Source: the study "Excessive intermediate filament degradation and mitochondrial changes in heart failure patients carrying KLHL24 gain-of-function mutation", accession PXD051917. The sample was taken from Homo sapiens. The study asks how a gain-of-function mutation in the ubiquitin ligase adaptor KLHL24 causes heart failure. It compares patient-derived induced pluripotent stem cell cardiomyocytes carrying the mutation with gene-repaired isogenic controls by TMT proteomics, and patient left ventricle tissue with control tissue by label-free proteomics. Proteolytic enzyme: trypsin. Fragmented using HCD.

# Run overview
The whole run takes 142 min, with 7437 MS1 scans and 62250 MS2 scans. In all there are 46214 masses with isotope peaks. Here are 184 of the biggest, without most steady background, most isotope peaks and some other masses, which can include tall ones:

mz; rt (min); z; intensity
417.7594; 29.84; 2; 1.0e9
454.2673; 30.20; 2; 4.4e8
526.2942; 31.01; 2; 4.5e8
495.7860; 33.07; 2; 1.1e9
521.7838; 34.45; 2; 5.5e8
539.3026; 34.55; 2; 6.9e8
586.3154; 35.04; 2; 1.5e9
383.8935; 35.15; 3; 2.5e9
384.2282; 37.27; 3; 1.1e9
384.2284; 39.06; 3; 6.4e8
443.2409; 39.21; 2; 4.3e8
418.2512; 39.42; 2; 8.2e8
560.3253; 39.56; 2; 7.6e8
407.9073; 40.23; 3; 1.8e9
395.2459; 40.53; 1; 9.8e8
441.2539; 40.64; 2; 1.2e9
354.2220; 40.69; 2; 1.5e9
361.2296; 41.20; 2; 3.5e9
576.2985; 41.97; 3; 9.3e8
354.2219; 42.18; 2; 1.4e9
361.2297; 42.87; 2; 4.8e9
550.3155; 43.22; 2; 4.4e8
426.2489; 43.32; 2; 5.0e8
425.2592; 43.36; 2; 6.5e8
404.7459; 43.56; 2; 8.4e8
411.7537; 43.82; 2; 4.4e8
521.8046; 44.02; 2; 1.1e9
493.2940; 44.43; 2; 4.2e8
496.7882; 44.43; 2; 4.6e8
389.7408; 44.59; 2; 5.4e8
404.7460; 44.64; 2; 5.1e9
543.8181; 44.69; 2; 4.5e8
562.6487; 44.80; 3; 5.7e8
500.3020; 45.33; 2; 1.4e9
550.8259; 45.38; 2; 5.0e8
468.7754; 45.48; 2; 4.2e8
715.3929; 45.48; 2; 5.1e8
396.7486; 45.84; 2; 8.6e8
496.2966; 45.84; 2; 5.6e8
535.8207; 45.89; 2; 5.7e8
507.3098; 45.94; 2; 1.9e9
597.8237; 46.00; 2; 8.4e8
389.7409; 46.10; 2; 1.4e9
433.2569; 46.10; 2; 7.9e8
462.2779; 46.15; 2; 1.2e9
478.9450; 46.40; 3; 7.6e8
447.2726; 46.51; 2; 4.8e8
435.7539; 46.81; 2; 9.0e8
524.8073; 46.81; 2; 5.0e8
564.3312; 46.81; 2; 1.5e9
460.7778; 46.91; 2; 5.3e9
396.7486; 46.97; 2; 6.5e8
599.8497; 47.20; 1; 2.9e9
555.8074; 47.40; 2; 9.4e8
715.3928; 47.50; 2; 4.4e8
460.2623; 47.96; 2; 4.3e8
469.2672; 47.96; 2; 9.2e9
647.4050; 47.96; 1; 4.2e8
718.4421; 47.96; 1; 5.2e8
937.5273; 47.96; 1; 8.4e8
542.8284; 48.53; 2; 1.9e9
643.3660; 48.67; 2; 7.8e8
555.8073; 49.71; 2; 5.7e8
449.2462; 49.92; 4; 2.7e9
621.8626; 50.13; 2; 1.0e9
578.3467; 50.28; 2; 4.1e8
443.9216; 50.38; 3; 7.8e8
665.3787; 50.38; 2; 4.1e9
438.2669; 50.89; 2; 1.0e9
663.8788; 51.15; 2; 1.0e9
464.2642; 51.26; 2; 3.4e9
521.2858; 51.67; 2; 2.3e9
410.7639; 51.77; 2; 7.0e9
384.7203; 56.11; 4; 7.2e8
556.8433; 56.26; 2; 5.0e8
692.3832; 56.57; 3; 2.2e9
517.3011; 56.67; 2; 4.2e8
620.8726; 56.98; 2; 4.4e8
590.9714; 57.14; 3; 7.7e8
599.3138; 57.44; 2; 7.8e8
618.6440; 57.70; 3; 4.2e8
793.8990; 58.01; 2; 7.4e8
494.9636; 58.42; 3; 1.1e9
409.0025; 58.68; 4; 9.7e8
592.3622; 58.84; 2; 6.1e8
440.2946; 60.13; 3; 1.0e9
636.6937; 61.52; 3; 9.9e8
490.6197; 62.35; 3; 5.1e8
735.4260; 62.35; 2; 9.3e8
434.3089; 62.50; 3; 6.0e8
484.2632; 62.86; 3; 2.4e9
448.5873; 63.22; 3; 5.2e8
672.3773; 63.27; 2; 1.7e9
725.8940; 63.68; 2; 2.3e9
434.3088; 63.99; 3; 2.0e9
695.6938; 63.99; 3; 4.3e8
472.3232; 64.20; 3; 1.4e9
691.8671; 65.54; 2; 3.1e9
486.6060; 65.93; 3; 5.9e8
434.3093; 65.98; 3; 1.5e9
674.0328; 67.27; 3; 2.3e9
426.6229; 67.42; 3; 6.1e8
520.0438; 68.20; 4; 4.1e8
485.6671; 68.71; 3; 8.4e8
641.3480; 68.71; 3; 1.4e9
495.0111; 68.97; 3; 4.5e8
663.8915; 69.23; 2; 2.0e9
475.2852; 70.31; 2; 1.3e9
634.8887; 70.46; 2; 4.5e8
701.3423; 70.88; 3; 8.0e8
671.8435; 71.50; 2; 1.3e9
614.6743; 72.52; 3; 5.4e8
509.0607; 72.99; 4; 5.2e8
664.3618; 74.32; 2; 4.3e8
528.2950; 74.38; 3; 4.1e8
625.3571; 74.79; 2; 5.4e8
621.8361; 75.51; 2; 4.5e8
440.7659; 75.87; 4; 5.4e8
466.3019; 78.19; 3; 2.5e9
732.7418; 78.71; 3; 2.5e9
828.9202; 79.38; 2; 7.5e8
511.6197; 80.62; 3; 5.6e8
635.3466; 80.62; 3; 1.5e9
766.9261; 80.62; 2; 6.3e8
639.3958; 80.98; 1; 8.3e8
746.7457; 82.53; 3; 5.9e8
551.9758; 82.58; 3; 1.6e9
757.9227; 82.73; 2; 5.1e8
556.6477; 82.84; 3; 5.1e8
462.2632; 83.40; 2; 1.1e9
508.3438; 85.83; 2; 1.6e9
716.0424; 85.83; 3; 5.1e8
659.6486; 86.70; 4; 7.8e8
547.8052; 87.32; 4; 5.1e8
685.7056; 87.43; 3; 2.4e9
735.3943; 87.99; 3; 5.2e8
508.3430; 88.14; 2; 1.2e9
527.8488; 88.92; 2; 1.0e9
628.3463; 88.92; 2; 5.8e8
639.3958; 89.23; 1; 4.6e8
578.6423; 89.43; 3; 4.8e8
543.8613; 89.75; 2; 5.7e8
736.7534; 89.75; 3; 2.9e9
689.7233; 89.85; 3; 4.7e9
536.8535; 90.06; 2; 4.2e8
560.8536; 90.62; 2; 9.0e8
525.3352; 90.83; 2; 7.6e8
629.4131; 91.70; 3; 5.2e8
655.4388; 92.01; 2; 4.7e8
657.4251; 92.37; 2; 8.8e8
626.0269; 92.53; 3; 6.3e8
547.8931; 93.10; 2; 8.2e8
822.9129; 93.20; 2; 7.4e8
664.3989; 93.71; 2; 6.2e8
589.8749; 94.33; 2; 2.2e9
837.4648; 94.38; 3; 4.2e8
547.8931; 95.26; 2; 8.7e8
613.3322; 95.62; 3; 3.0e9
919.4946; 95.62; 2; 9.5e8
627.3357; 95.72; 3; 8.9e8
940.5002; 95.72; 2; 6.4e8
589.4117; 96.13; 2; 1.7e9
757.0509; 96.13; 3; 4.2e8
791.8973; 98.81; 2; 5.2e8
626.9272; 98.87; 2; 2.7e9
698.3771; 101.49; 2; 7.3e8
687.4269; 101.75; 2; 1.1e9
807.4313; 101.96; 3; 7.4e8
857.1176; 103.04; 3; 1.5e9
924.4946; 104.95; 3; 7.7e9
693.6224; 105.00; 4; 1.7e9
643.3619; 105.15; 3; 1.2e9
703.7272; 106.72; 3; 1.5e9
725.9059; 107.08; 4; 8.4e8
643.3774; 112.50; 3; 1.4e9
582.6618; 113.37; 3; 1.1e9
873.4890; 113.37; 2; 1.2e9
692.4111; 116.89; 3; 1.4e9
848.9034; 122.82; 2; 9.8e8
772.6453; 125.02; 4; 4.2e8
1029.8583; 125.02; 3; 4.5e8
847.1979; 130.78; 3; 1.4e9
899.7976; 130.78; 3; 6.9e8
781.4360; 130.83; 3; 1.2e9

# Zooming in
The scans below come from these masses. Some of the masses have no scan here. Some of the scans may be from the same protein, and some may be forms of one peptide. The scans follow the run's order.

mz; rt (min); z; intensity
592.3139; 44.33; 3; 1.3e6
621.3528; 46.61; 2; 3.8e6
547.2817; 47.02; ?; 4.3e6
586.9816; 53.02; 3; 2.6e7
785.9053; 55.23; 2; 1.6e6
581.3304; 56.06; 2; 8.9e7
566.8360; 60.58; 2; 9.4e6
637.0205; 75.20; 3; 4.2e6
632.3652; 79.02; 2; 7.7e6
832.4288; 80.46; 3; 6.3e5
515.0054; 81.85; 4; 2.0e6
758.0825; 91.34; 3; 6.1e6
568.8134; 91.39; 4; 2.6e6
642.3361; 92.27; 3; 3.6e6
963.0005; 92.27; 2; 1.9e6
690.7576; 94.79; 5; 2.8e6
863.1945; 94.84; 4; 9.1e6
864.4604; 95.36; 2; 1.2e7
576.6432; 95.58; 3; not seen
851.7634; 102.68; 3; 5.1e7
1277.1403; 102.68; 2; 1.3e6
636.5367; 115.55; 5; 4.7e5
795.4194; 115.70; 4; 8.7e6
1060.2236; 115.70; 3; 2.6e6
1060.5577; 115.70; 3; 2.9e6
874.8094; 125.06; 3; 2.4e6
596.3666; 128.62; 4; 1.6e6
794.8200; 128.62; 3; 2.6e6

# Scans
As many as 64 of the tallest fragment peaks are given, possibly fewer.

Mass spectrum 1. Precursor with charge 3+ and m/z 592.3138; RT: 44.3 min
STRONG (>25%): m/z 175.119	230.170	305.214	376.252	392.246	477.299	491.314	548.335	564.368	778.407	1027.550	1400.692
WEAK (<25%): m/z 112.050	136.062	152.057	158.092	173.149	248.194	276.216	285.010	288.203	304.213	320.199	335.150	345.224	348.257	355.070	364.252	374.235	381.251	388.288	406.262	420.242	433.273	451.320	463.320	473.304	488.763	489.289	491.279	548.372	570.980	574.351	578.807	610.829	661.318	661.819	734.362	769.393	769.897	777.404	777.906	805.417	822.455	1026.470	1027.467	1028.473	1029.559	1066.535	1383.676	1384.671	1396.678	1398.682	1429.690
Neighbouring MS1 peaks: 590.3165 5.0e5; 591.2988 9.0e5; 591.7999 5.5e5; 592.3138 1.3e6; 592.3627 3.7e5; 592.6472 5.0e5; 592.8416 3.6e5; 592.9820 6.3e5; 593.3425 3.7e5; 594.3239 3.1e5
Best candidate: [TMTpro]-ADQDSEAM[Oxidation]K[TMTpro]R - strong, 90%
Assignments:
* 175.119 = y1
* 305.214 = intact tag
* 376.252 = b1
* 734.362 = b4
* 570.980 = precursor-CH4SO^3
* 491.279 = b2
* 348.257 = a1
* 158.092 = y1-NH3
* 578.807 = y7^2
* 304.213 = y2^2

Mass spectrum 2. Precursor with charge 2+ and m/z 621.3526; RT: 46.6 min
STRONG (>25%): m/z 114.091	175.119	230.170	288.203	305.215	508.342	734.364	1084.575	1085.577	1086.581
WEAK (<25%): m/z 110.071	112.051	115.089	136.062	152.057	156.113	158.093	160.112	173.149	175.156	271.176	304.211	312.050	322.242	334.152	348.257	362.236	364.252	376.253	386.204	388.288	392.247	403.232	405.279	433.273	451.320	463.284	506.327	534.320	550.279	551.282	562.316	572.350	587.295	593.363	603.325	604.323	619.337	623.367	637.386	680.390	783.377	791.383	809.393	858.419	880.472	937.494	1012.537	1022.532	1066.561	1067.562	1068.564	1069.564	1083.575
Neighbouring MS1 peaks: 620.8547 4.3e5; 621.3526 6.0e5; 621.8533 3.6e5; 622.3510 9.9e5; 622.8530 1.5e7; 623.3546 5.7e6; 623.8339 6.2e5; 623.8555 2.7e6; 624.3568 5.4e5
Best candidate: [TMTpro]-AEGGDGK[TMTpro] - strong, 90% or [TMTpro]-AGEGDGK[TMTpro] - very weak, 5%
These differ by one swap of neighbours.
Assignments (best match):
* 508.342 = y2
* 734.364 = b5
* 305.215 = intact tag
* 534.320 = a3
* 451.320 = y1
* 562.316 = b3
* 680.390 = y4
* 623.367 = y3
* 376.253 = b1
* 791.383 = b6
* 348.257 = a1
* 619.337 = b4

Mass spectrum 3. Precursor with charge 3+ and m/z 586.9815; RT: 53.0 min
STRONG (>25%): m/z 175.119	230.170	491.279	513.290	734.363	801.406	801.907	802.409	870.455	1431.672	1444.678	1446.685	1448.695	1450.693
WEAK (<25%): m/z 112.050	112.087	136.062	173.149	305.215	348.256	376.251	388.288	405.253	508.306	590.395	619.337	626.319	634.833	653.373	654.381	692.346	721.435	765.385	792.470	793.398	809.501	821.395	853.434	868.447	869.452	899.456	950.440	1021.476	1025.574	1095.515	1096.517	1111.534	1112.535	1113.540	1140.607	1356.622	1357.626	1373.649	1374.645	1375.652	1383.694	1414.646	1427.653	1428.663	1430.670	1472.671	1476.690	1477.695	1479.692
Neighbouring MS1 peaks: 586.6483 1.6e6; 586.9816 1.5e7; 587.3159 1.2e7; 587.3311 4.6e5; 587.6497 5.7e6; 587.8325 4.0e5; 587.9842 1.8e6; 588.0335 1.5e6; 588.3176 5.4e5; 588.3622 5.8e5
Against scan 1, this peptide measures about 16.00 Da lighter. Recurring here: that scan's b1, b2, b4 and y1.
Best candidate: [TMTpro]-ADQDSEAMK[TMTpro]R - very strong, 99%
Assignments:
* 175.119 = y1
* 513.290 = y6^2
* 734.363 = b4
* 491.279 = b2
* 634.833 = y8^2
* 305.215 = intact tag
* 376.251 = b1
* 405.253 = y4^2
* 793.398 = a5
* 590.395 = y2-NH3
* 1025.574 = y6
* 950.440 = b6
* 1021.476 = b7
* 1383.694 = y9
* 721.435 = y3-NH3
* 619.337 = b3
* 348.256 = a1
* 692.346 = y9^2
* 112.087 = Imm-R-NH3
* 821.395 = b5
* 626.319 = y8-NH3^2
* 809.501 = y4
* 1140.607 = y7
* 792.470 = y4-NH3

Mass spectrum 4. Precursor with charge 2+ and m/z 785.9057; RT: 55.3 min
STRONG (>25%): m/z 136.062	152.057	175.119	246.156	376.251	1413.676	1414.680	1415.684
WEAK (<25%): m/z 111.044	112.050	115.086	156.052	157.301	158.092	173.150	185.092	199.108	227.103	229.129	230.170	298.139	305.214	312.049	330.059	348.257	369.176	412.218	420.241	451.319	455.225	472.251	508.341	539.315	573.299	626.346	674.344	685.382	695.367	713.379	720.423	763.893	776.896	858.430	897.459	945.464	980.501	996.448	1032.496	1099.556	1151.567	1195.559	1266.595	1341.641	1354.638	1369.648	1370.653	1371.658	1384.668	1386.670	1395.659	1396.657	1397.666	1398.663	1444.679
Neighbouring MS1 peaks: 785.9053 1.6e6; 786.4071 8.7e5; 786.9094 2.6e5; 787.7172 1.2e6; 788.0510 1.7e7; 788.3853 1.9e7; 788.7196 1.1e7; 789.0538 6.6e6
Best candidate: [TMTpro]-AYSSPSTTPEAR - very strong, 99%
Assignments:
* 246.156 = y2
* 175.119 = y1
* 376.251 = b1
* 455.225 = y4-NH3
* 713.379 = b4
* 858.430 = y8
* 1195.559 = y11
* 472.251 = y4
* 305.214 = intact tag
* 1032.496 = y10
* 348.257 = a1
* 539.315 = b2
* 626.346 = b3
* 945.464 = y9
* 695.367 = b4-H2O
* 573.299 = y5
* 229.129 = y2-NH3
* 298.139 = int PEA
* 158.092 = y1-NH3
* 674.344 = y6
* 980.501 = b7-H2O
* 897.459 = b6
* 1099.556 = b8
* 685.382 = a4
* 776.896 = precursor-H2O^2

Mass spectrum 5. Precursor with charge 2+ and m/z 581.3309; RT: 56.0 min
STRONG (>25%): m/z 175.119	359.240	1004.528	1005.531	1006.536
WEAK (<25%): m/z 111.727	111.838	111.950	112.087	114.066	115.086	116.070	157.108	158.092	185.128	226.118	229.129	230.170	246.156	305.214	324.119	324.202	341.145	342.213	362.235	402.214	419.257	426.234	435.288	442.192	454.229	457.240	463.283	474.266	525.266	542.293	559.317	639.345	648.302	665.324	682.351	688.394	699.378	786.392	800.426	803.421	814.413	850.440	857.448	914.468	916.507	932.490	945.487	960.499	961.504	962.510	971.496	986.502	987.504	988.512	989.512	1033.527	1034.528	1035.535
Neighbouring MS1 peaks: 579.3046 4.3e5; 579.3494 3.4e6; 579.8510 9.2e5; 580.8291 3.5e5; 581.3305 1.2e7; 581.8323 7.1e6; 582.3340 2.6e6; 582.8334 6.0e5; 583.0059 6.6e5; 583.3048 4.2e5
Best candidate: [TMTpro]-GTPQDLAR - very strong, 99%
Assignments:
* 359.240 = y3
* 175.119 = y1
* 463.283 = b2
* 803.421 = b5
* 341.145 = int PQD
* 699.378 = y6
* 158.092 = y1-NH3
* 682.351 = y6-NH3
* 454.229 = int PQDL
* 229.129 = y2-NH3
* 246.156 = y2
* 362.235 = b1
* 435.288 = a2
* 474.266 = y4
* 112.087 = Imm-R-NH3
* 457.240 = y4-NH3
* 525.266 = int PQDLA
* 916.507 = b6
* 688.394 = b4
* 342.213 = y3-NH3
* 800.426 = y7
* 305.214 = intact tag
* 786.392 = b5-NH3
* 157.108 = y1-H2O
* 442.192 = int TPQD

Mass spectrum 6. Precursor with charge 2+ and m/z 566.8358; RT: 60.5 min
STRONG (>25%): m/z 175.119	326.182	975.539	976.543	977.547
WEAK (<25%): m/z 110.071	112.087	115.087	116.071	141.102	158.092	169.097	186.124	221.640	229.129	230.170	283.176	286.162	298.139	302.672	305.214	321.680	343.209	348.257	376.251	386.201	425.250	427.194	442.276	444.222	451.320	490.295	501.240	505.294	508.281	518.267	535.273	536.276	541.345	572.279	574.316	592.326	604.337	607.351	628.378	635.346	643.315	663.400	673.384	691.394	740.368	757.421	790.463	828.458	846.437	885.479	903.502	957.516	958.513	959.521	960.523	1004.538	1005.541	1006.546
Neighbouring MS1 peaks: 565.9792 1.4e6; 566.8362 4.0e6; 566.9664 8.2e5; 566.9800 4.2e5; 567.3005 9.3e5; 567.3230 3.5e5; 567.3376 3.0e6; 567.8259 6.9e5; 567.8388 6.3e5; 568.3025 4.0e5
Best candidate: [TMTpro]-AESVVPAR - very strong, 99%
Assignments:
* 175.119 = y1
* 326.182 = y3-NH3
* 343.209 = y3
* 691.394 = b4
* 592.326 = b3
* 628.378 = y6
* 790.463 = b5
* 376.251 = b1
* 663.400 = a4
* 442.276 = y4
* 305.214 = intact tag
* 112.087 = Imm-R-NH3
* 158.092 = y1-NH3
* 505.294 = b2
* 229.129 = y2-NH3
* 673.384 = b4-H2O
* 757.421 = y7
* 541.345 = y5
* 574.316 = b3-H2O
* 425.250 = y4-NH3
* 348.257 = a1
* 221.640 = y4^2

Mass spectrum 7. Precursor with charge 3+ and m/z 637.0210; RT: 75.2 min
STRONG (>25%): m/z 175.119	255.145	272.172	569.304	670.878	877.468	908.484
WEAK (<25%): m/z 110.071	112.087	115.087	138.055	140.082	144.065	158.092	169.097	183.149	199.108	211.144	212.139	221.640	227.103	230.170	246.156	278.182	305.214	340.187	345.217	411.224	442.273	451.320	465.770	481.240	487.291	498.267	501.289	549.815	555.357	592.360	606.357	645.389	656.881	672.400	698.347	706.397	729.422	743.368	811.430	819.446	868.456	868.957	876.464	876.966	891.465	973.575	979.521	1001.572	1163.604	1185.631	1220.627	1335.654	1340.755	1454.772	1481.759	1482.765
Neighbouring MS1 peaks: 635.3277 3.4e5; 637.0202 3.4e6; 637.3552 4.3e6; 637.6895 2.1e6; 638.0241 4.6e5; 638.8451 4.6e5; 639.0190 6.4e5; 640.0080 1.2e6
Best candidate: [TMTpro]-LRDGPSAPLEAPEPR - very strong, 99%
Assignments:
* 272.172 = y2
* 255.145 = y2-NH3
* 670.878 = b10^2
* 175.119 = y1
* 569.304 = y5
* 908.484 = y8
* 1220.627 = y12
* 706.397 = b11^2
* 698.347 = y6
* 606.357 = b9^2
* 498.267 = y4
* 227.103 = int PE
* 729.422 = b4-NH3
* 158.092 = y1-NH3
* 183.149 = int PL-CO
* 501.289 = b7^2
* 811.430 = y7
* 973.575 = a7
* 549.815 = b8^2
* 819.446 = b13^2
* 340.187 = int PLE
* 211.144 = int PL
* 199.108 = int PE-CO
* 305.214 = intact tag
* 345.217 = b3^2
* 979.521 = y9
* 112.087 = Imm-R-NH3
* 1001.572 = b7
* 1163.604 = y11
* 1335.654 = y13
* 481.240 = y4-NH3
* 891.465 = y8-NH3
* 1340.755 = b10
* 672.400 = b3-NH3
* 465.770 = b6^2
* 169.097 = int AP
* 411.224 = int APLE

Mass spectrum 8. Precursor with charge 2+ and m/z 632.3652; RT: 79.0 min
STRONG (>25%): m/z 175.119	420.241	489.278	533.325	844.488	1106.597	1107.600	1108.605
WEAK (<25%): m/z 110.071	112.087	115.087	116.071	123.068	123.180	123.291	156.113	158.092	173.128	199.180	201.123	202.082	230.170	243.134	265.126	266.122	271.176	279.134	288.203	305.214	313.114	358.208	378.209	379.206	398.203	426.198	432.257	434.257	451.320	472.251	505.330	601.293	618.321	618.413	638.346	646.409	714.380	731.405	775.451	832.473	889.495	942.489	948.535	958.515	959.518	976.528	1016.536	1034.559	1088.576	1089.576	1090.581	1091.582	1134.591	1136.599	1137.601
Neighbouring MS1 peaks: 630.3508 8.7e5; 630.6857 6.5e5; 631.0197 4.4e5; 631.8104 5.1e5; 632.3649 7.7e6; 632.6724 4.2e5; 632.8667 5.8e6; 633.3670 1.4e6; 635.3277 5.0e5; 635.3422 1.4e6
Best candidate: [TMTpro]-DIIEGGSLR - very strong, 99%
Assignments:
* 844.488 = y8
* 175.119 = y1
* 489.278 = y5
* 420.241 = b1
* 533.325 = b2
* 646.409 = b3
* 158.092 = y1-NH3
* 775.451 = b4
* 618.321 = y6
* 271.176 = y2-NH3
* 731.405 = y7
* 305.214 = intact tag
* 112.087 = Imm-R-NH3
* 889.495 = b6
* 288.203 = y2
* 976.528 = b7
* 505.330 = a2
* 173.128 = int SL-CO
* 472.251 = y5-NH3
* 432.257 = y4
* 601.293 = y6-NH3
* 958.515 = b7-H2O
* 201.123 = int SL
* 948.535 = a7
* 202.082 = int GGS
* 832.473 = b5
* 358.208 = y3-NH3
* 243.134 = int IE
* 714.380 = y7-NH3
* 618.413 = a3

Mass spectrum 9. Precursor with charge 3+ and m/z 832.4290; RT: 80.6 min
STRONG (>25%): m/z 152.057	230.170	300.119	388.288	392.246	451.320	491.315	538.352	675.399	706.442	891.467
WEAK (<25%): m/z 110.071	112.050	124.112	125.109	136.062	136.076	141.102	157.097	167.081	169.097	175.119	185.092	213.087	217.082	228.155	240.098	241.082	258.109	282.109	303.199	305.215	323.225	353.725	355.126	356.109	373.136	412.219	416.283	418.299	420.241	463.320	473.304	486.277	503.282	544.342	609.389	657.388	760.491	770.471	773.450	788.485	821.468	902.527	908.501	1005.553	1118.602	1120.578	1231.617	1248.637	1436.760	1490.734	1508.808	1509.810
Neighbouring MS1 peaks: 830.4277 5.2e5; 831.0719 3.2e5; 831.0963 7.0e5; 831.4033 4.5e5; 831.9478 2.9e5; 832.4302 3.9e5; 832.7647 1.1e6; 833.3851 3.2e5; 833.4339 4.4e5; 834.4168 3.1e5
Best candidate: [TMTpro]-SVPSLNSEQEDPSDPASK[TMTpro] - very strong, 99%
Assignments:
* 706.442 = y4
* 491.315 = b2
* 538.352 = y2
* 451.320 = y1
* 392.246 = b1
* 675.399 = b4
* 891.467 = y6-NH3
* 300.119 = int DPS
* 305.215 = intact tag
* 788.485 = b5
* 1005.553 = y7
* 609.389 = y3
* 282.109 = int DPS-H2O
* 463.320 = a2
* 185.092 = int PS
* 1120.578 = y8
* 353.725 = y4^2
* 473.304 = b2-H2O
* 902.527 = b6
* 657.388 = b4-H2O
* 821.468 = y5
* 258.109 = int EQ
* 355.126 = int QED-H2O
* 240.098 = int EQ-H2O
* 141.102 = int PA-CO
* 169.097 = int PA
* 213.087 = int DP
* 217.082 = int SE
* 167.081 = int PS-H2O
* 412.219 = int PSLN
* 1118.602 = b8
* 770.471 = b5-H2O
* 908.501 = y6
* 1490.734 = b11
* 760.491 = a5
* 373.136 = int QED
* 157.097 = int PS-CO
* 503.282 = y7^2
* 1231.617 = y9-H2O

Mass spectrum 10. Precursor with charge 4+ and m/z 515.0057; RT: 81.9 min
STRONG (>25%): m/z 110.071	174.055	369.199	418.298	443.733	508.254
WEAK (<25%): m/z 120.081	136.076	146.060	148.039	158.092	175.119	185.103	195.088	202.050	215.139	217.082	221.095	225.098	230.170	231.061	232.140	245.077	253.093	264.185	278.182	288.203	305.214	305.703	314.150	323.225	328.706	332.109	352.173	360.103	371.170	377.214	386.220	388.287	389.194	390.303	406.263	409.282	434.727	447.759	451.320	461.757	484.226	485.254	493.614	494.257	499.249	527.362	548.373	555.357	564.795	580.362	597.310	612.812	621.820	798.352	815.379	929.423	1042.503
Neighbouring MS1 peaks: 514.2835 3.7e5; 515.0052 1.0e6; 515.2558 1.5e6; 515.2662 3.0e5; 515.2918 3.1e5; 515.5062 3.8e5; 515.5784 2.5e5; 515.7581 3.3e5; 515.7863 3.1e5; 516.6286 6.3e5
Best candidate: [TMTpro]-LHTDDELNW[Dioxidation]LDHGR - strong, 90%
Assignments:
* 110.071 = Imm-H
* 369.199 = y3
* 418.298 = b1
* 443.733 = b5^2
* 508.254 = b6^2
* 175.119 = y1
* 484.226 = y4
* 232.140 = y2
* 305.214 = intact tag
* 434.727 = b5-H2O^2
* 390.303 = a1
* 499.249 = b6-H2O^2
* 597.310 = y5
* 185.103 = y3^2
* 386.220 = b4^2
* 278.182 = b2^2
* 555.357 = b2
* 253.093 = int DH
* 929.423 = y7
* 217.082 = int TD
* 245.077 = int DE
* 328.706 = b3^2
* 332.109 = int TDD
* 352.173 = y3-NH3
* 231.061 = int DD
* 225.098 = int DH-CO
* 621.820 = b8^2
* 798.352 = y6-NH3
* 815.379 = y6
* 158.092 = y1-NH3
* 377.214 = b4-H2O^2
* 360.103 = int DDE
* 612.812 = b8-H2O^2
* 564.795 = b7^2
* 527.362 = a2
* 195.088 = int HG
* 1042.503 = y8

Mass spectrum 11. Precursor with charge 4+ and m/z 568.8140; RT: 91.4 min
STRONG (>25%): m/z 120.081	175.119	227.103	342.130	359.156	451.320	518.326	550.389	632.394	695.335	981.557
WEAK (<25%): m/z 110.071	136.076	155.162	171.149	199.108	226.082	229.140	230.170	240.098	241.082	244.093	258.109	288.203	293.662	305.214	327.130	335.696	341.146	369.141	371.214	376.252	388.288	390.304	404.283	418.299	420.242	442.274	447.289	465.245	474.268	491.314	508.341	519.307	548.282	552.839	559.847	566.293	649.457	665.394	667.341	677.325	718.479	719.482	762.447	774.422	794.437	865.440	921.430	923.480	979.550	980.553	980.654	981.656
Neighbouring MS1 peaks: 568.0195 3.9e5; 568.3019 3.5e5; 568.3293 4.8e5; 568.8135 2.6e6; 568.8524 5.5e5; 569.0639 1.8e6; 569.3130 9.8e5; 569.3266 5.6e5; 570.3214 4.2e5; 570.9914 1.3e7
Best candidate: [TMTpro]-AAAFEEQENETVVVK[TMTpro] - very strong, 99%
Assignments:
* 451.320 = y1
* 120.081 = Imm-F
* 518.326 = b3
* 550.389 = y2
* 665.394 = b4
* 447.289 = b2
* 305.214 = intact tag
* 794.437 = b5
* 649.457 = y3
* 376.252 = b1
* 923.480 = b6

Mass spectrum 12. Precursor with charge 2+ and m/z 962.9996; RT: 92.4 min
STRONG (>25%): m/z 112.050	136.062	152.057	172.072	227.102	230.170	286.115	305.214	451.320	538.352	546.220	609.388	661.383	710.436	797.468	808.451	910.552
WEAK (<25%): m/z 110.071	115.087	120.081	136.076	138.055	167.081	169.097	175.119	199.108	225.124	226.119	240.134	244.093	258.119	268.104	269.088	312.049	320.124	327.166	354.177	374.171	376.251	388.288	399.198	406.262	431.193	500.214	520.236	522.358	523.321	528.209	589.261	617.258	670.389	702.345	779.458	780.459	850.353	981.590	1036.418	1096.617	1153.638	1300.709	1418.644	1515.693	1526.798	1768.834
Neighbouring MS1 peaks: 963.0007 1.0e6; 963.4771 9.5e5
Best candidate: NGNLPEFGDAISTASK[TMTpro] - very strong, 99%
Assignments:
* 286.115 = b3
* 797.468 = y5
* 451.320 = y1
* 172.072 = b2
* 538.352 = y2
* 227.102 = int PE
* 305.214 = intact tag
* 710.436 = y4
* 609.388 = y3
* 546.220 = int PEFGD
* 910.552 = y6
* 258.119 = a3
* 269.088 = b3-NH3
* 120.081 = Imm-F
* 199.108 = int PE-CO
* 981.590 = y7
* 399.198 = b4
* 617.258 = int PEFGDA
* 1153.638 = y9
* 374.171 = int PEF
* 1526.798 = y12
* 320.124 = int FGD
* 1300.709 = y10
* 268.104 = b3-H2O
* 431.193 = int PEFG
* 244.093 = int GDA
* 779.458 = y5-H2O
* 1096.617 = y8

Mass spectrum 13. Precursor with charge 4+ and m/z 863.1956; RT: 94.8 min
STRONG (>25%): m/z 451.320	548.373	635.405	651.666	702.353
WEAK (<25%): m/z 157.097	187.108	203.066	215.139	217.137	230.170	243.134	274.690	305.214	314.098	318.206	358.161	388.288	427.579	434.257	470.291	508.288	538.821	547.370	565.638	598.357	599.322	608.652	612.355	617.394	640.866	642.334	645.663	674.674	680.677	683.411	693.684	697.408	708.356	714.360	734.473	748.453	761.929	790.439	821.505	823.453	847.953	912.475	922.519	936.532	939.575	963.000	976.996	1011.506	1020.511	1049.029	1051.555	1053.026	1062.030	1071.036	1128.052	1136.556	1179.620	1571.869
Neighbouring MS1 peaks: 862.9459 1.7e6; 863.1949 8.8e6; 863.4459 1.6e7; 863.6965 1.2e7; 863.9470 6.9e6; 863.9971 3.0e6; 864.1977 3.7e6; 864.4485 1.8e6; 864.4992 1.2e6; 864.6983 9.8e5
Best candidate: [TMTpro]-SK[TMTpro]DHFGLEGDEESTMLEDSVSPK[TMTpro] - very strong, 99%
Assignments:
* 548.373 = y2
* 635.405 = y3
* 451.320 = y1
* 651.666 = b12^3
* 274.690 = y2^2
* 847.953 = b10^2
* 608.652 = b11^3
* 1062.030 = b14-H2O^2
* 565.638 = b10^3
* 976.996 = b12^2
* 761.929 = b8^2
* 538.821 = b4^2
* 697.408 = b7^2
* 912.475 = b11^2
* 680.677 = b13^3
* 612.355 = b5^2
* 1011.506 = b13-H2O^2
* 939.575 = b3
* 470.291 = b3^2
* 305.214 = intact tag
* 734.473 = y4
* 508.288 = b8^3
* 640.866 = b6^2
* 1071.036 = b14^2
* 1020.511 = b13^2
* 243.134 = int LE
* 821.505 = y5
* 617.394 = y3-H2O
* 1128.052 = b15-NH3^2
* 936.532 = y6
* 427.579 = b6^3
* 318.206 = y3^2
* 215.139 = int LE-CO
* 714.360 = b14^3
* 187.108 = int SV
* 1136.556 = b15^2
* 203.066 = int DS
* 358.161 = int LED
* 790.439 = b9^2

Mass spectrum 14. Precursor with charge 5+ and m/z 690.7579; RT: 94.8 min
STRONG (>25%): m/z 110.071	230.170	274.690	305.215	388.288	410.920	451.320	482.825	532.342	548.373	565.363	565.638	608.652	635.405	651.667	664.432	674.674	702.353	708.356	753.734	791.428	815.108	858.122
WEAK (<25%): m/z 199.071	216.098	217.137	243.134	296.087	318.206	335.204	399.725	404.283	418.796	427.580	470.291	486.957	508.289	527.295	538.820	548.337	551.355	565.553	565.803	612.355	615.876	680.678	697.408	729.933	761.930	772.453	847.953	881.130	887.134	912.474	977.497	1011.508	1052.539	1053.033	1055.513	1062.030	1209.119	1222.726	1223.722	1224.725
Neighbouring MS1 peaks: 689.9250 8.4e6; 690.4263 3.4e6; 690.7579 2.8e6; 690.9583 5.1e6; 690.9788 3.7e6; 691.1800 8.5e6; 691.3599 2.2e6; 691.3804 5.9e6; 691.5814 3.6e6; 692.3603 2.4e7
The same neutral mass as scan 13, at another charge and at about the same time. Recurring here: scan 13's b11^3, b12^3, b13^3, y1, y2, y2^2, y3 and y3^2.
Best candidate: [TMTpro]-SK[TMTpro]DHFGLEGDEESTMLEDSVSPK[TMTpro] - very strong, 99%
Assignments:
* 451.320 = y1
* 548.373 = y2
* 110.071 = Imm-H
* 651.667 = b12^3
* 635.405 = y3
* 274.690 = y2^2
* 608.652 = b11^3
* 565.638 = b10^3
* 305.215 = intact tag
* 538.820 = b4^2
* 427.580 = b6^3
* 1062.030 = b14-H2O^2
* 761.930 = b8^2
* 470.291 = b3^2
* 680.678 = b13^3
* 508.289 = b8^3
* 243.134 = int LE
* 548.337 = int K[TMTpro]D
* 847.953 = b10^2
* 697.408 = b7^2
* 1011.508 = b13-H2O^2
* 912.474 = b11^2
* 318.206 = y3^2
* 612.355 = b5^2
* 527.295 = b9^3

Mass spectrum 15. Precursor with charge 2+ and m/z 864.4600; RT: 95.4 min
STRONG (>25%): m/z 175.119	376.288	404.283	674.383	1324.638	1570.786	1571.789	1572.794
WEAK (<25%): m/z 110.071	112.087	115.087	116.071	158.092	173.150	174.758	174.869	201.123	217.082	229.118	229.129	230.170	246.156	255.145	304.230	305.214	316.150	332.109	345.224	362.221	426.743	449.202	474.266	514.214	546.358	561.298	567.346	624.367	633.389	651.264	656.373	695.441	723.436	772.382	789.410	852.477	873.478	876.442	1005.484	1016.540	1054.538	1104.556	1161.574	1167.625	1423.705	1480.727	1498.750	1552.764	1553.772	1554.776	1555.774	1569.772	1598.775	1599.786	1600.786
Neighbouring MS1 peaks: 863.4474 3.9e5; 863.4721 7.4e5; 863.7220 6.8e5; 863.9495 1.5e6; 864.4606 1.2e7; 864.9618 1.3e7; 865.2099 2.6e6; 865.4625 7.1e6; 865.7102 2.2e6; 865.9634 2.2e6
Best candidate: [TMTpro]-VYGVESDLSEVAR - very strong, 99%
Assignments:
* 674.383 = y6
* 404.283 = b1
* 175.119 = y1
* 1324.638 = y12
* 376.288 = a1
* 876.442 = y8
* 305.214 = intact tag
* 1054.538 = b7
* 345.224 = y3
* 1161.574 = y11
* 723.436 = b4
* 624.367 = b3
* 567.346 = b2
* 229.129 = y2-NH3
* 1005.484 = y9
* 158.092 = y1-NH3
* 852.477 = b5
* 561.298 = y5
* 246.156 = y2
* 789.410 = y7
* 1104.556 = y10
* 112.087 = Imm-R-NH3
* 474.266 = y4
* 316.150 = int VES
* 695.441 = a4
* 656.373 = y6-H2O
* 772.382 = y7-NH3
* 1167.625 = b8
* 217.082 = int ES
* 229.118 = int VE
* 332.109 = int ESD
* 449.202 = int YGVE
* 201.123 = int LS

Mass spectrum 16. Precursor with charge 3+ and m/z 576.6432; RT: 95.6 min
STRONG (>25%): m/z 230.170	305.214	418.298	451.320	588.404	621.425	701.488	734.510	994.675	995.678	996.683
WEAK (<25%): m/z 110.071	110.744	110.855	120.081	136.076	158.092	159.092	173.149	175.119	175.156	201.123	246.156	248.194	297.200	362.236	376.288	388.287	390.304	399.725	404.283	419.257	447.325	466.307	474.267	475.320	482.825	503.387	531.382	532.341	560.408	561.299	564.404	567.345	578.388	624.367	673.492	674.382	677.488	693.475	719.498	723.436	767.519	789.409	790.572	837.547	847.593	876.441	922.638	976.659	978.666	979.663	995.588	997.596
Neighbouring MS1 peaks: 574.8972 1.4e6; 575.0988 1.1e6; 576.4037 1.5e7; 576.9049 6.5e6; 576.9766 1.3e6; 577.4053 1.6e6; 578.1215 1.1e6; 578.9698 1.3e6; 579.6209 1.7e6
The same neutral mass as scan 15, in a different charge state and at about the same time. Shared peaks include scan 15's b4, y1, y2, y4, y5, y6, y7 and y8.
Best candidate: [TMTpro]-VYGVESDLSEVAR - strong, 90%
Assignments:
* 305.214 = intact tag
* 624.367 = b3
* 175.119 = y1
* 404.283 = b1
* 561.299 = y5
* 136.076 = Imm-Y
* 723.436 = b4
* 876.441 = y8
* 376.288 = a1
* 674.382 = y6
* 567.345 = b2
* 246.156 = y2
* 789.409 = y7
* 158.092 = y1-NH3
* 474.267 = y4

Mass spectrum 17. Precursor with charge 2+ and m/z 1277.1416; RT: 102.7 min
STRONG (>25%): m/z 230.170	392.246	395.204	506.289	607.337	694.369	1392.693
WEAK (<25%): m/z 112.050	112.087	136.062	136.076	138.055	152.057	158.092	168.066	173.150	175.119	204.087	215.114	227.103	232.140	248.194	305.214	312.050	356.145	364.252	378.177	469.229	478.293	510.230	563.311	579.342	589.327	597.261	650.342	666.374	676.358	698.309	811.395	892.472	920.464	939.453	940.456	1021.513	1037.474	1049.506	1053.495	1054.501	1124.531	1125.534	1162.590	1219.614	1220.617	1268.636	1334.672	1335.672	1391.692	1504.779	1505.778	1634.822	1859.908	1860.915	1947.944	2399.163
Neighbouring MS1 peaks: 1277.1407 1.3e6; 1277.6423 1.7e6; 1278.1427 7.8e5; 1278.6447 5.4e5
Best candidate: [TMTpro]-SNTSPEELGPLANQLTSDYGR - very strong, 99%
Assignments:
* 395.204 = y3
* 694.369 = b4
* 607.337 = b3
* 392.246 = b1
* 506.289 = b2
* 175.119 = y1
* 1049.506 = b7
* 666.374 = a4
* 579.342 = a3
* 1391.692 = y13
* 305.214 = intact tag
* 676.358 = b4-H2O
* 698.309 = y6
* 920.464 = b6
* 364.252 = a1
* 1125.534 = y10 iso1
* 1162.590 = b8
* 1220.617 = b9 iso1
* 1124.531 = y10
* 597.261 = y5
* 1054.501 = y9 iso1
* 158.092 = y1-NH3
* 1219.614 = b9
* 232.140 = y2
* 356.145 = int PEE
* 1334.672 = y12
* 1053.495 = y9
* 811.395 = y7
* 136.076 = Imm-Y
* 1504.779 = y14
* 510.230 = y4
* 478.293 = a2
* 1859.908 = y17
* 1021.513 = a7
* 215.114 = y2-NH3
* 378.177 = y3-NH3
* 589.327 = b3-H2O
* 112.087 = Imm-R-NH3
* 892.472 = a6
* 939.453 = y8
* 227.103 = int PE
* 469.229 = int PEEL
* 1268.636 = precursor-NH3^2

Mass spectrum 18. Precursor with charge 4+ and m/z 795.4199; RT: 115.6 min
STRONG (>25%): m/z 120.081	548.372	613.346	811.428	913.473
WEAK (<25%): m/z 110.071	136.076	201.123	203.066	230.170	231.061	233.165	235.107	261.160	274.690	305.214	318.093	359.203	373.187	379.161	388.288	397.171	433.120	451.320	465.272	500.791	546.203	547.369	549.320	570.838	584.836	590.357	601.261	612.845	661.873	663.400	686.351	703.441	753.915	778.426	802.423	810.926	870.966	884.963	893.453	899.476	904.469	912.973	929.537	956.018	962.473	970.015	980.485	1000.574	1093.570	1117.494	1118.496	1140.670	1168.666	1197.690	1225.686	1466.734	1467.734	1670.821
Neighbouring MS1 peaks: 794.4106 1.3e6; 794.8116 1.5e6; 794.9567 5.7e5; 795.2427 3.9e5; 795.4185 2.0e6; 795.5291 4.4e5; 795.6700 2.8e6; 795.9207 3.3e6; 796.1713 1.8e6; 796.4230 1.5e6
Best candidate: [TMTpro]-ERIPEAPAGPPSDFGLFLSDDDPK[TMTpro] - very strong, 99%
Assignments:
* 548.372 = y2
* 120.081 = Imm-F
* 613.346 = b9^2
* 913.473 = b15^2
* 811.428 = b13^2
* 451.320 = y1
* 274.690 = y2^2
* 970.015 = b16^2
* 1225.686 = b9
* 884.963 = b14^2
* 980.485 = y6
* 584.836 = b8^2
* 661.873 = b10^2
* 233.165 = int LF-CO
* 663.400 = y3
* 397.171 = int PPSD
* 1000.574 = b6
* 305.214 = intact tag
* 778.426 = y4
* 753.915 = b12^2
* 893.453 = y5
* 203.066 = int SD
* 500.791 = b6^2
* 1168.666 = b8
* 929.537 = b5
* 261.160 = int LF
* 601.261 = int PPSDFG
* 802.423 = b13-H2O^2
* 433.120 = int SDDD
* 318.093 = int SDD
* 904.469 = b15-H2O^2
* 201.123 = int LS
* 1093.570 = y7
* 703.441 = b3
* 549.320 = b7^2
* 1140.670 = a8
* 465.272 = b5^2
* 962.473 = y6-H2O
* 590.357 = b2
* 231.061 = int DD
* 1197.690 = a9

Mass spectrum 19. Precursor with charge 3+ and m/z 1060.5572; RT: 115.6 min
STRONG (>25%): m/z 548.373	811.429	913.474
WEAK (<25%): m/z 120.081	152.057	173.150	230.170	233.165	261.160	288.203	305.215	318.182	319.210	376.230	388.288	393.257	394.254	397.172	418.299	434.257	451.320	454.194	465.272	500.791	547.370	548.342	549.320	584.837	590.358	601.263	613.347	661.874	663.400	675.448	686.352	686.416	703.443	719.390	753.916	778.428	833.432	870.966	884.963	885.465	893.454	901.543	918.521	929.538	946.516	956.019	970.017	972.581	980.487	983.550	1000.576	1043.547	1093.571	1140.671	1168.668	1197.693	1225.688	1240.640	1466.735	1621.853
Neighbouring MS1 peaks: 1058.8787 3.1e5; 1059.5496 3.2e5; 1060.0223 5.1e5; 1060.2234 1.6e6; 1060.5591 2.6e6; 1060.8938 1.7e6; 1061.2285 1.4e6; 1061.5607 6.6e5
Best candidate: [TMTpro]-ERIPEAPAGPPSDFGLFLSDDDPK[TMTpro] picked at isotope +1 - very strong, 99%
Assignments:
* 548.373 = y2
* 811.429 = b13^2
* 913.474 = b15^2
* 1225.688 = b9
* 613.347 = b9^2
* 929.538 = b5
* 980.487 = y6
* 451.320 = y1
* 120.081 = Imm-F
* 1000.576 = b6
* 1140.671 = a8
* 661.874 = b10^2
* 970.017 = b16^2
* 663.400 = y3
* 305.215 = intact tag
* 1197.693 = a9
* 397.172 = int PPSD
* 885.465 = b14^2 iso1
* 1168.668 = b8
* 590.358 = b2
* 686.416 = b3-NH3
* 233.165 = int LF-CO
* 884.963 = b14^2
* 778.428 = y4
* 1093.571 = y7
* 1621.853 = b13
* 549.320 = b7^2
* 893.454 = y5
* 675.448 = a3
* 972.581 = a6
* 1043.547 = b17^2
* 901.543 = a5
* 1240.640 = y8
* 465.272 = b5^2
* 983.550 = b6-NH3
* 500.791 = b6^2
* 584.837 = b8^2
* 703.443 = b3
* 318.182 = int FGL
* 261.160 = int LF
* 753.916 = b12^2
* 434.257 = b1
* 601.263 = int PPSDFG

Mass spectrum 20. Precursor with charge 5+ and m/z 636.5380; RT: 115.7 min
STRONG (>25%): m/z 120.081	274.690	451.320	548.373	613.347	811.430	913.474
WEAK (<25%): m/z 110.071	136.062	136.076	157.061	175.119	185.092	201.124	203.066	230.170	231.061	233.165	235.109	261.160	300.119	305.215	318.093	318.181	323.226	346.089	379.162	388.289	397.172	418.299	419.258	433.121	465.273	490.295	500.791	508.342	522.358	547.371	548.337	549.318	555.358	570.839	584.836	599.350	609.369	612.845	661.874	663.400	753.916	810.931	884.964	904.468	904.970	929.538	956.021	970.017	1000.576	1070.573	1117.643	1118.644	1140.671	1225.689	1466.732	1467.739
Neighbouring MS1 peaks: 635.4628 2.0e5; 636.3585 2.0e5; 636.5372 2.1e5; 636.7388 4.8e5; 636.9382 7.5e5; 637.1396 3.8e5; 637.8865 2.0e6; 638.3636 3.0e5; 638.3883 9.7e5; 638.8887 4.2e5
The same neutral mass as scan 18, in a different charge state and at about the same time. Shared peaks include scan 18's b13^2, b14^2, b15^2, b16^2, y1, y2, y2^2 and y3.
Best candidate: [TMTpro]-ERIPEAPAGPPSDFGLFLSDDDPK[TMTpro] - very strong, 99%
Assignments:
* 613.347 = b9^2
* 120.081 = Imm-F
* 548.373 = y2
* 451.320 = y1
* 274.690 = y2^2
* 811.430 = b13^2
* 913.474 = b15^2
* 584.836 = b8^2
* 500.791 = b6^2
* 203.066 = int SD
* 305.215 = intact tag
* 233.165 = int LF-CO
* 661.874 = b10^2
* 397.172 = int PPSD
* 884.964 = b14^2
* 318.093 = int SDD
* 318.181 = int FGL
* 433.121 = int SDDD
* 1225.689 = b9
* 970.017 = b16^2
* 201.124 = int LS
* 231.061 = int DD
* 465.273 = b5^2
* 549.318 = b7^2
* 261.160 = int LF
* 904.970 = b15-H2O^2 iso1
* 1000.576 = b6
* 753.916 = b12^2
* 663.400 = y3
* 300.119 = int PSD
* 929.538 = b5
* 185.092 = int PS
* 904.468 = b15-H2O^2
* 346.089 = int DDD

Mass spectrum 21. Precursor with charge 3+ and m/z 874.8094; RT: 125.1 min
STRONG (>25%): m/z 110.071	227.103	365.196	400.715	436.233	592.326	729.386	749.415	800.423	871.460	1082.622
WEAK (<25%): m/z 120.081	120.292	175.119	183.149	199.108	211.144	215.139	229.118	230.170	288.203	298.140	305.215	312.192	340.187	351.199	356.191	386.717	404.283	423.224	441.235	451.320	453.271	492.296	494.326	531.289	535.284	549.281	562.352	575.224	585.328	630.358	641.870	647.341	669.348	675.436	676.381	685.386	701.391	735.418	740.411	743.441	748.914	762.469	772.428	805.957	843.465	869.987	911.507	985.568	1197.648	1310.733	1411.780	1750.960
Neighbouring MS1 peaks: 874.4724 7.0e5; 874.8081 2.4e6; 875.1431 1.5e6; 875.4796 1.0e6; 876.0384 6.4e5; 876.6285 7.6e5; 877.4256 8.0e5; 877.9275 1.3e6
Best candidate: [TMTpro]-TADHAAPEITLDPLEIVGGEIR picked at isotope +1 - very strong, 99%
Assignments:
* 1082.622 = y10
* 365.196 = b4^2
* 592.326 = b3
* 110.071 = Imm-H
* 400.715 = b5^2
* 227.103 = int PE
* 436.233 = b6^2
* 871.460 = b6
* 800.423 = b5
* 729.386 = b4
* 340.187 = int PEI
* 1197.648 = y11
* 743.441 = y7
* 549.281 = b8^2
* 175.119 = y1
* 1411.780 = y13
* 288.203 = y2
* 199.108 = int PE-CO
* 531.289 = y5
* 630.358 = y6
* 669.348 = int PEITLD
* 1310.733 = y12
* 772.428 = a5
* 183.149 = int PL-CO
* 1750.960 = y16
* 647.341 = b10-H2O^2
* 701.391 = a4
* 298.140 = int APE
* 985.568 = y9
* 229.118 = int LD
* 305.215 = intact tag
* 356.191 = b4-H2O^2
* 843.465 = a6
* 453.271 = int PLEI
* 215.139 = int IT
* 211.144 = int PL
* 441.235 = int PEIT
* 911.507 = y17^2

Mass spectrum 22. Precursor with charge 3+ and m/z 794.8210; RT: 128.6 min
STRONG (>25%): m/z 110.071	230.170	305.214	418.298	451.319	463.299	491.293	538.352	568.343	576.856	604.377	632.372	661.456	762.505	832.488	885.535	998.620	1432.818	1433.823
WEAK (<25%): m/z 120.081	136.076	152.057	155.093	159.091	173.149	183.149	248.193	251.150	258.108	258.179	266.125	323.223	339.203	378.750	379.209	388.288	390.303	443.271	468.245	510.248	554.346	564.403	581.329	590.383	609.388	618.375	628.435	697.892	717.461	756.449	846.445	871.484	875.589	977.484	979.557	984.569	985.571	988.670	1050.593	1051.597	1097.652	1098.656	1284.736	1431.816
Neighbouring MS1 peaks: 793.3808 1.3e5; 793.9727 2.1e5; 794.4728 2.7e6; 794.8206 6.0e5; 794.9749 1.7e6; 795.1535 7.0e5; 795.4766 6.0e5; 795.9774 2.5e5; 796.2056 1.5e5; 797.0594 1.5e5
Best candidate: [TMTpro]-IPLQELHQMILTPIK[TMTpro] - very strong, 99%
Assignments:
* 110.071 = Imm-H
* 418.298 = b1
* 661.456 = y3
* 451.319 = y1
* 632.372 = b8^2
* 305.214 = intact tag
* 998.620 = b6
* 568.343 = b7^2
* 885.535 = b5
* 762.505 = y4
* 390.303 = a1
* 628.435 = b3
* 697.892 = b9^2
* 266.125 = int HQ
* 468.245 = int PLQE
* 875.589 = y5
* 564.403 = y2
* 339.203 = int PLQ
* 258.108 = int QE
* 581.329 = int PLQEL
* 510.248 = int LHQM
* 251.150 = int LH
* 379.209 = int LHQ
* 988.670 = y6

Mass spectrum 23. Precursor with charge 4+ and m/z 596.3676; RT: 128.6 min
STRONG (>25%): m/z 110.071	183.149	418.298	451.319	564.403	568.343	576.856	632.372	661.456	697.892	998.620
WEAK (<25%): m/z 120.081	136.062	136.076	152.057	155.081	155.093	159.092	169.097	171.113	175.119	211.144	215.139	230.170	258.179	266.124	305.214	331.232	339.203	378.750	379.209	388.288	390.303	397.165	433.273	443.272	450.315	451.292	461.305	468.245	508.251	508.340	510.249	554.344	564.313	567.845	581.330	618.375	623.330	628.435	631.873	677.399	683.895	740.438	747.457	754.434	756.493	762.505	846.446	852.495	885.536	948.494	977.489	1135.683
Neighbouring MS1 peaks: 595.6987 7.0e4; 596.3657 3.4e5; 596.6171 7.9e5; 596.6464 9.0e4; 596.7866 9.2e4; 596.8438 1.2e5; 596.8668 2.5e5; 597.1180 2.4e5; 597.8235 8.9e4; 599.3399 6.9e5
Same neutral mass as scan 22, at another charge and at about the same time. Shared peaks include scan 22's b6, b7^2, b8^2, b9^2, y1, y2, y3 and y4.
Best candidate: [TMTpro]-IPLQELHQMILTPIK[TMTpro] - very strong, 99%
Assignments:
* 451.319 = y1
* 632.372 = b8^2
* 418.298 = b1
* 697.892 = b9^2
* 110.071 = Imm-H
* 661.456 = y3
* 183.149 = int PL-CO
* 564.403 = y2
* 568.343 = b7^2
* 998.620 = b6
* 331.232 = y3^2
* 885.536 = b5
* 628.435 = b3
* 754.434 = b10^2
* 305.214 = intact tag
* 266.124 = int HQ
* 390.303 = a1
* 211.144 = int PL
* 756.493 = b4
* 397.165 = int HQM
* 762.505 = y4
* 379.209 = int LHQ
* 510.249 = int LHQM
* 339.203 = int PLQ
* 468.245 = int PLQE
* 215.139 = int LT
* 1135.683 = b7
* 852.495 = b12-H2O^2
* 581.330 = int PLQEL
* 508.251 = int QELH

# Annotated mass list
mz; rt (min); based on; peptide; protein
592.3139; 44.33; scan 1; [TMTpro]-ADQDSEAM[Oxidation]K[TMTpro]R; TLN1
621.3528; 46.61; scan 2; [TMTpro]-AEGGDGK[TMTpro]; HECTD4
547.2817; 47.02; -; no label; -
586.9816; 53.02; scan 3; [TMTpro]-ADQDSEAMK[TMTpro]R; TLN1
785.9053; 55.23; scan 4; [TMTpro]-AYSSPSTTPEAR; SAMD4A
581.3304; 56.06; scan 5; [TMTpro]-GTPQDLAR; TLN1
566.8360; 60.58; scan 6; [TMTpro]-AESVVPAR; MVD
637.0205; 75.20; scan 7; [TMTpro]-LRDGPSAPLEAPEPR; MAPK7
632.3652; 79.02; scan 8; [TMTpro]-DIIEGGSLR; SAMD4A
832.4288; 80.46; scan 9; [TMTpro]-SVPSLNSEQEDPSDPASK[TMTpro]; HECTD4
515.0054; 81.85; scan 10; [TMTpro]-LHTDDELNW[Dioxidation]LDHGR; TLN1
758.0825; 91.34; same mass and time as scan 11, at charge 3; [TMTpro]-AAAFEEQENETVVVK[TMTpro]; TLN1
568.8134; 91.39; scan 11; [TMTpro]-AAAFEEQENETVVVK[TMTpro]; TLN1
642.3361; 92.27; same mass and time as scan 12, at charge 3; NGNLPEFGDAISTASK[TMTpro]; TLN1
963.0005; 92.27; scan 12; NGNLPEFGDAISTASK[TMTpro]; TLN1
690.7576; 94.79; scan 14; [TMTpro]-SK[TMTpro]DHFGLEGDEESTMLEDSVSPK[TMTpro]; TLN1
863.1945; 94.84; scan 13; [TMTpro]-SK[TMTpro]DHFGLEGDEESTMLEDSVSPK[TMTpro]; TLN1
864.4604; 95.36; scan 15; [TMTpro]-VYGVESDLSEVAR; MVD
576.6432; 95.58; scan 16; [TMTpro]-VYGVESDLSEVAR; MVD
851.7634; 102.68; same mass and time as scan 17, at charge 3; [TMTpro]-SNTSPEELGPLANQLTSDYGR; TLN1
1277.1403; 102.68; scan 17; [TMTpro]-SNTSPEELGPLANQLTSDYGR; TLN1
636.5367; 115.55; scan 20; [TMTpro]-ERIPEAPAGPPSDFGLFLSDDDPK[TMTpro]; TLN1
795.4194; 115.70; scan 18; [TMTpro]-ERIPEAPAGPPSDFGLFLSDDDPK[TMTpro]; TLN1
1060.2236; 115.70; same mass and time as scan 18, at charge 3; [TMTpro]-ERIPEAPAGPPSDFGLFLSDDDPK[TMTpro]; TLN1
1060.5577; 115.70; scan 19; [TMTpro]-ERIPEAPAGPPSDFGLFLSDDDPK[TMTpro] picked at isotope +1; TLN1
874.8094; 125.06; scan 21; [TMTpro]-TADHAAPEITLDPLEIVGGEIR picked at isotope +1; HECTD4
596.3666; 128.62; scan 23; [TMTpro]-IPLQELHQMILTPIK[TMTpro]; SAMD4A
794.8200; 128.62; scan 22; [TMTpro]-IPLQELHQMILTPIK[TMTpro]; SAMD4A

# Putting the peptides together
- Scans 1, 3, 5, 10, 11, 12, 13, 14, 17, 18, 19 and 20: 8 peptides of Talin-1 (TLN1, Q9Y490). These scans cover residues 34-57, 165-178, 405-427, 1262-1269, 1416-1431, 1875-1895, 2446-2455 and 2477-2491 of its 2541 residues.
- Scans 2, 9 and 21: 3 peptides of Probable E3 ubiquitin-protein ligase HECTD4 (HECTD4, Q9Y4D8). These scans cover residues 1454-1471, 3026-3032 and 3578-3599 of its 3996 residues.
- Scans 4, 8, 22 and 23: 3 peptides of Protein Smaug homolog 1 (SAMD4A, Q9UPU9). These scans cover residues 393-428 of its 718 residues.
- Scans 6, 15 and 16: 2 peptides of Diphosphomevalonate decarboxylase (MVD, P53602). These scans cover residues 141-153 and 229-236 of its 400 residues.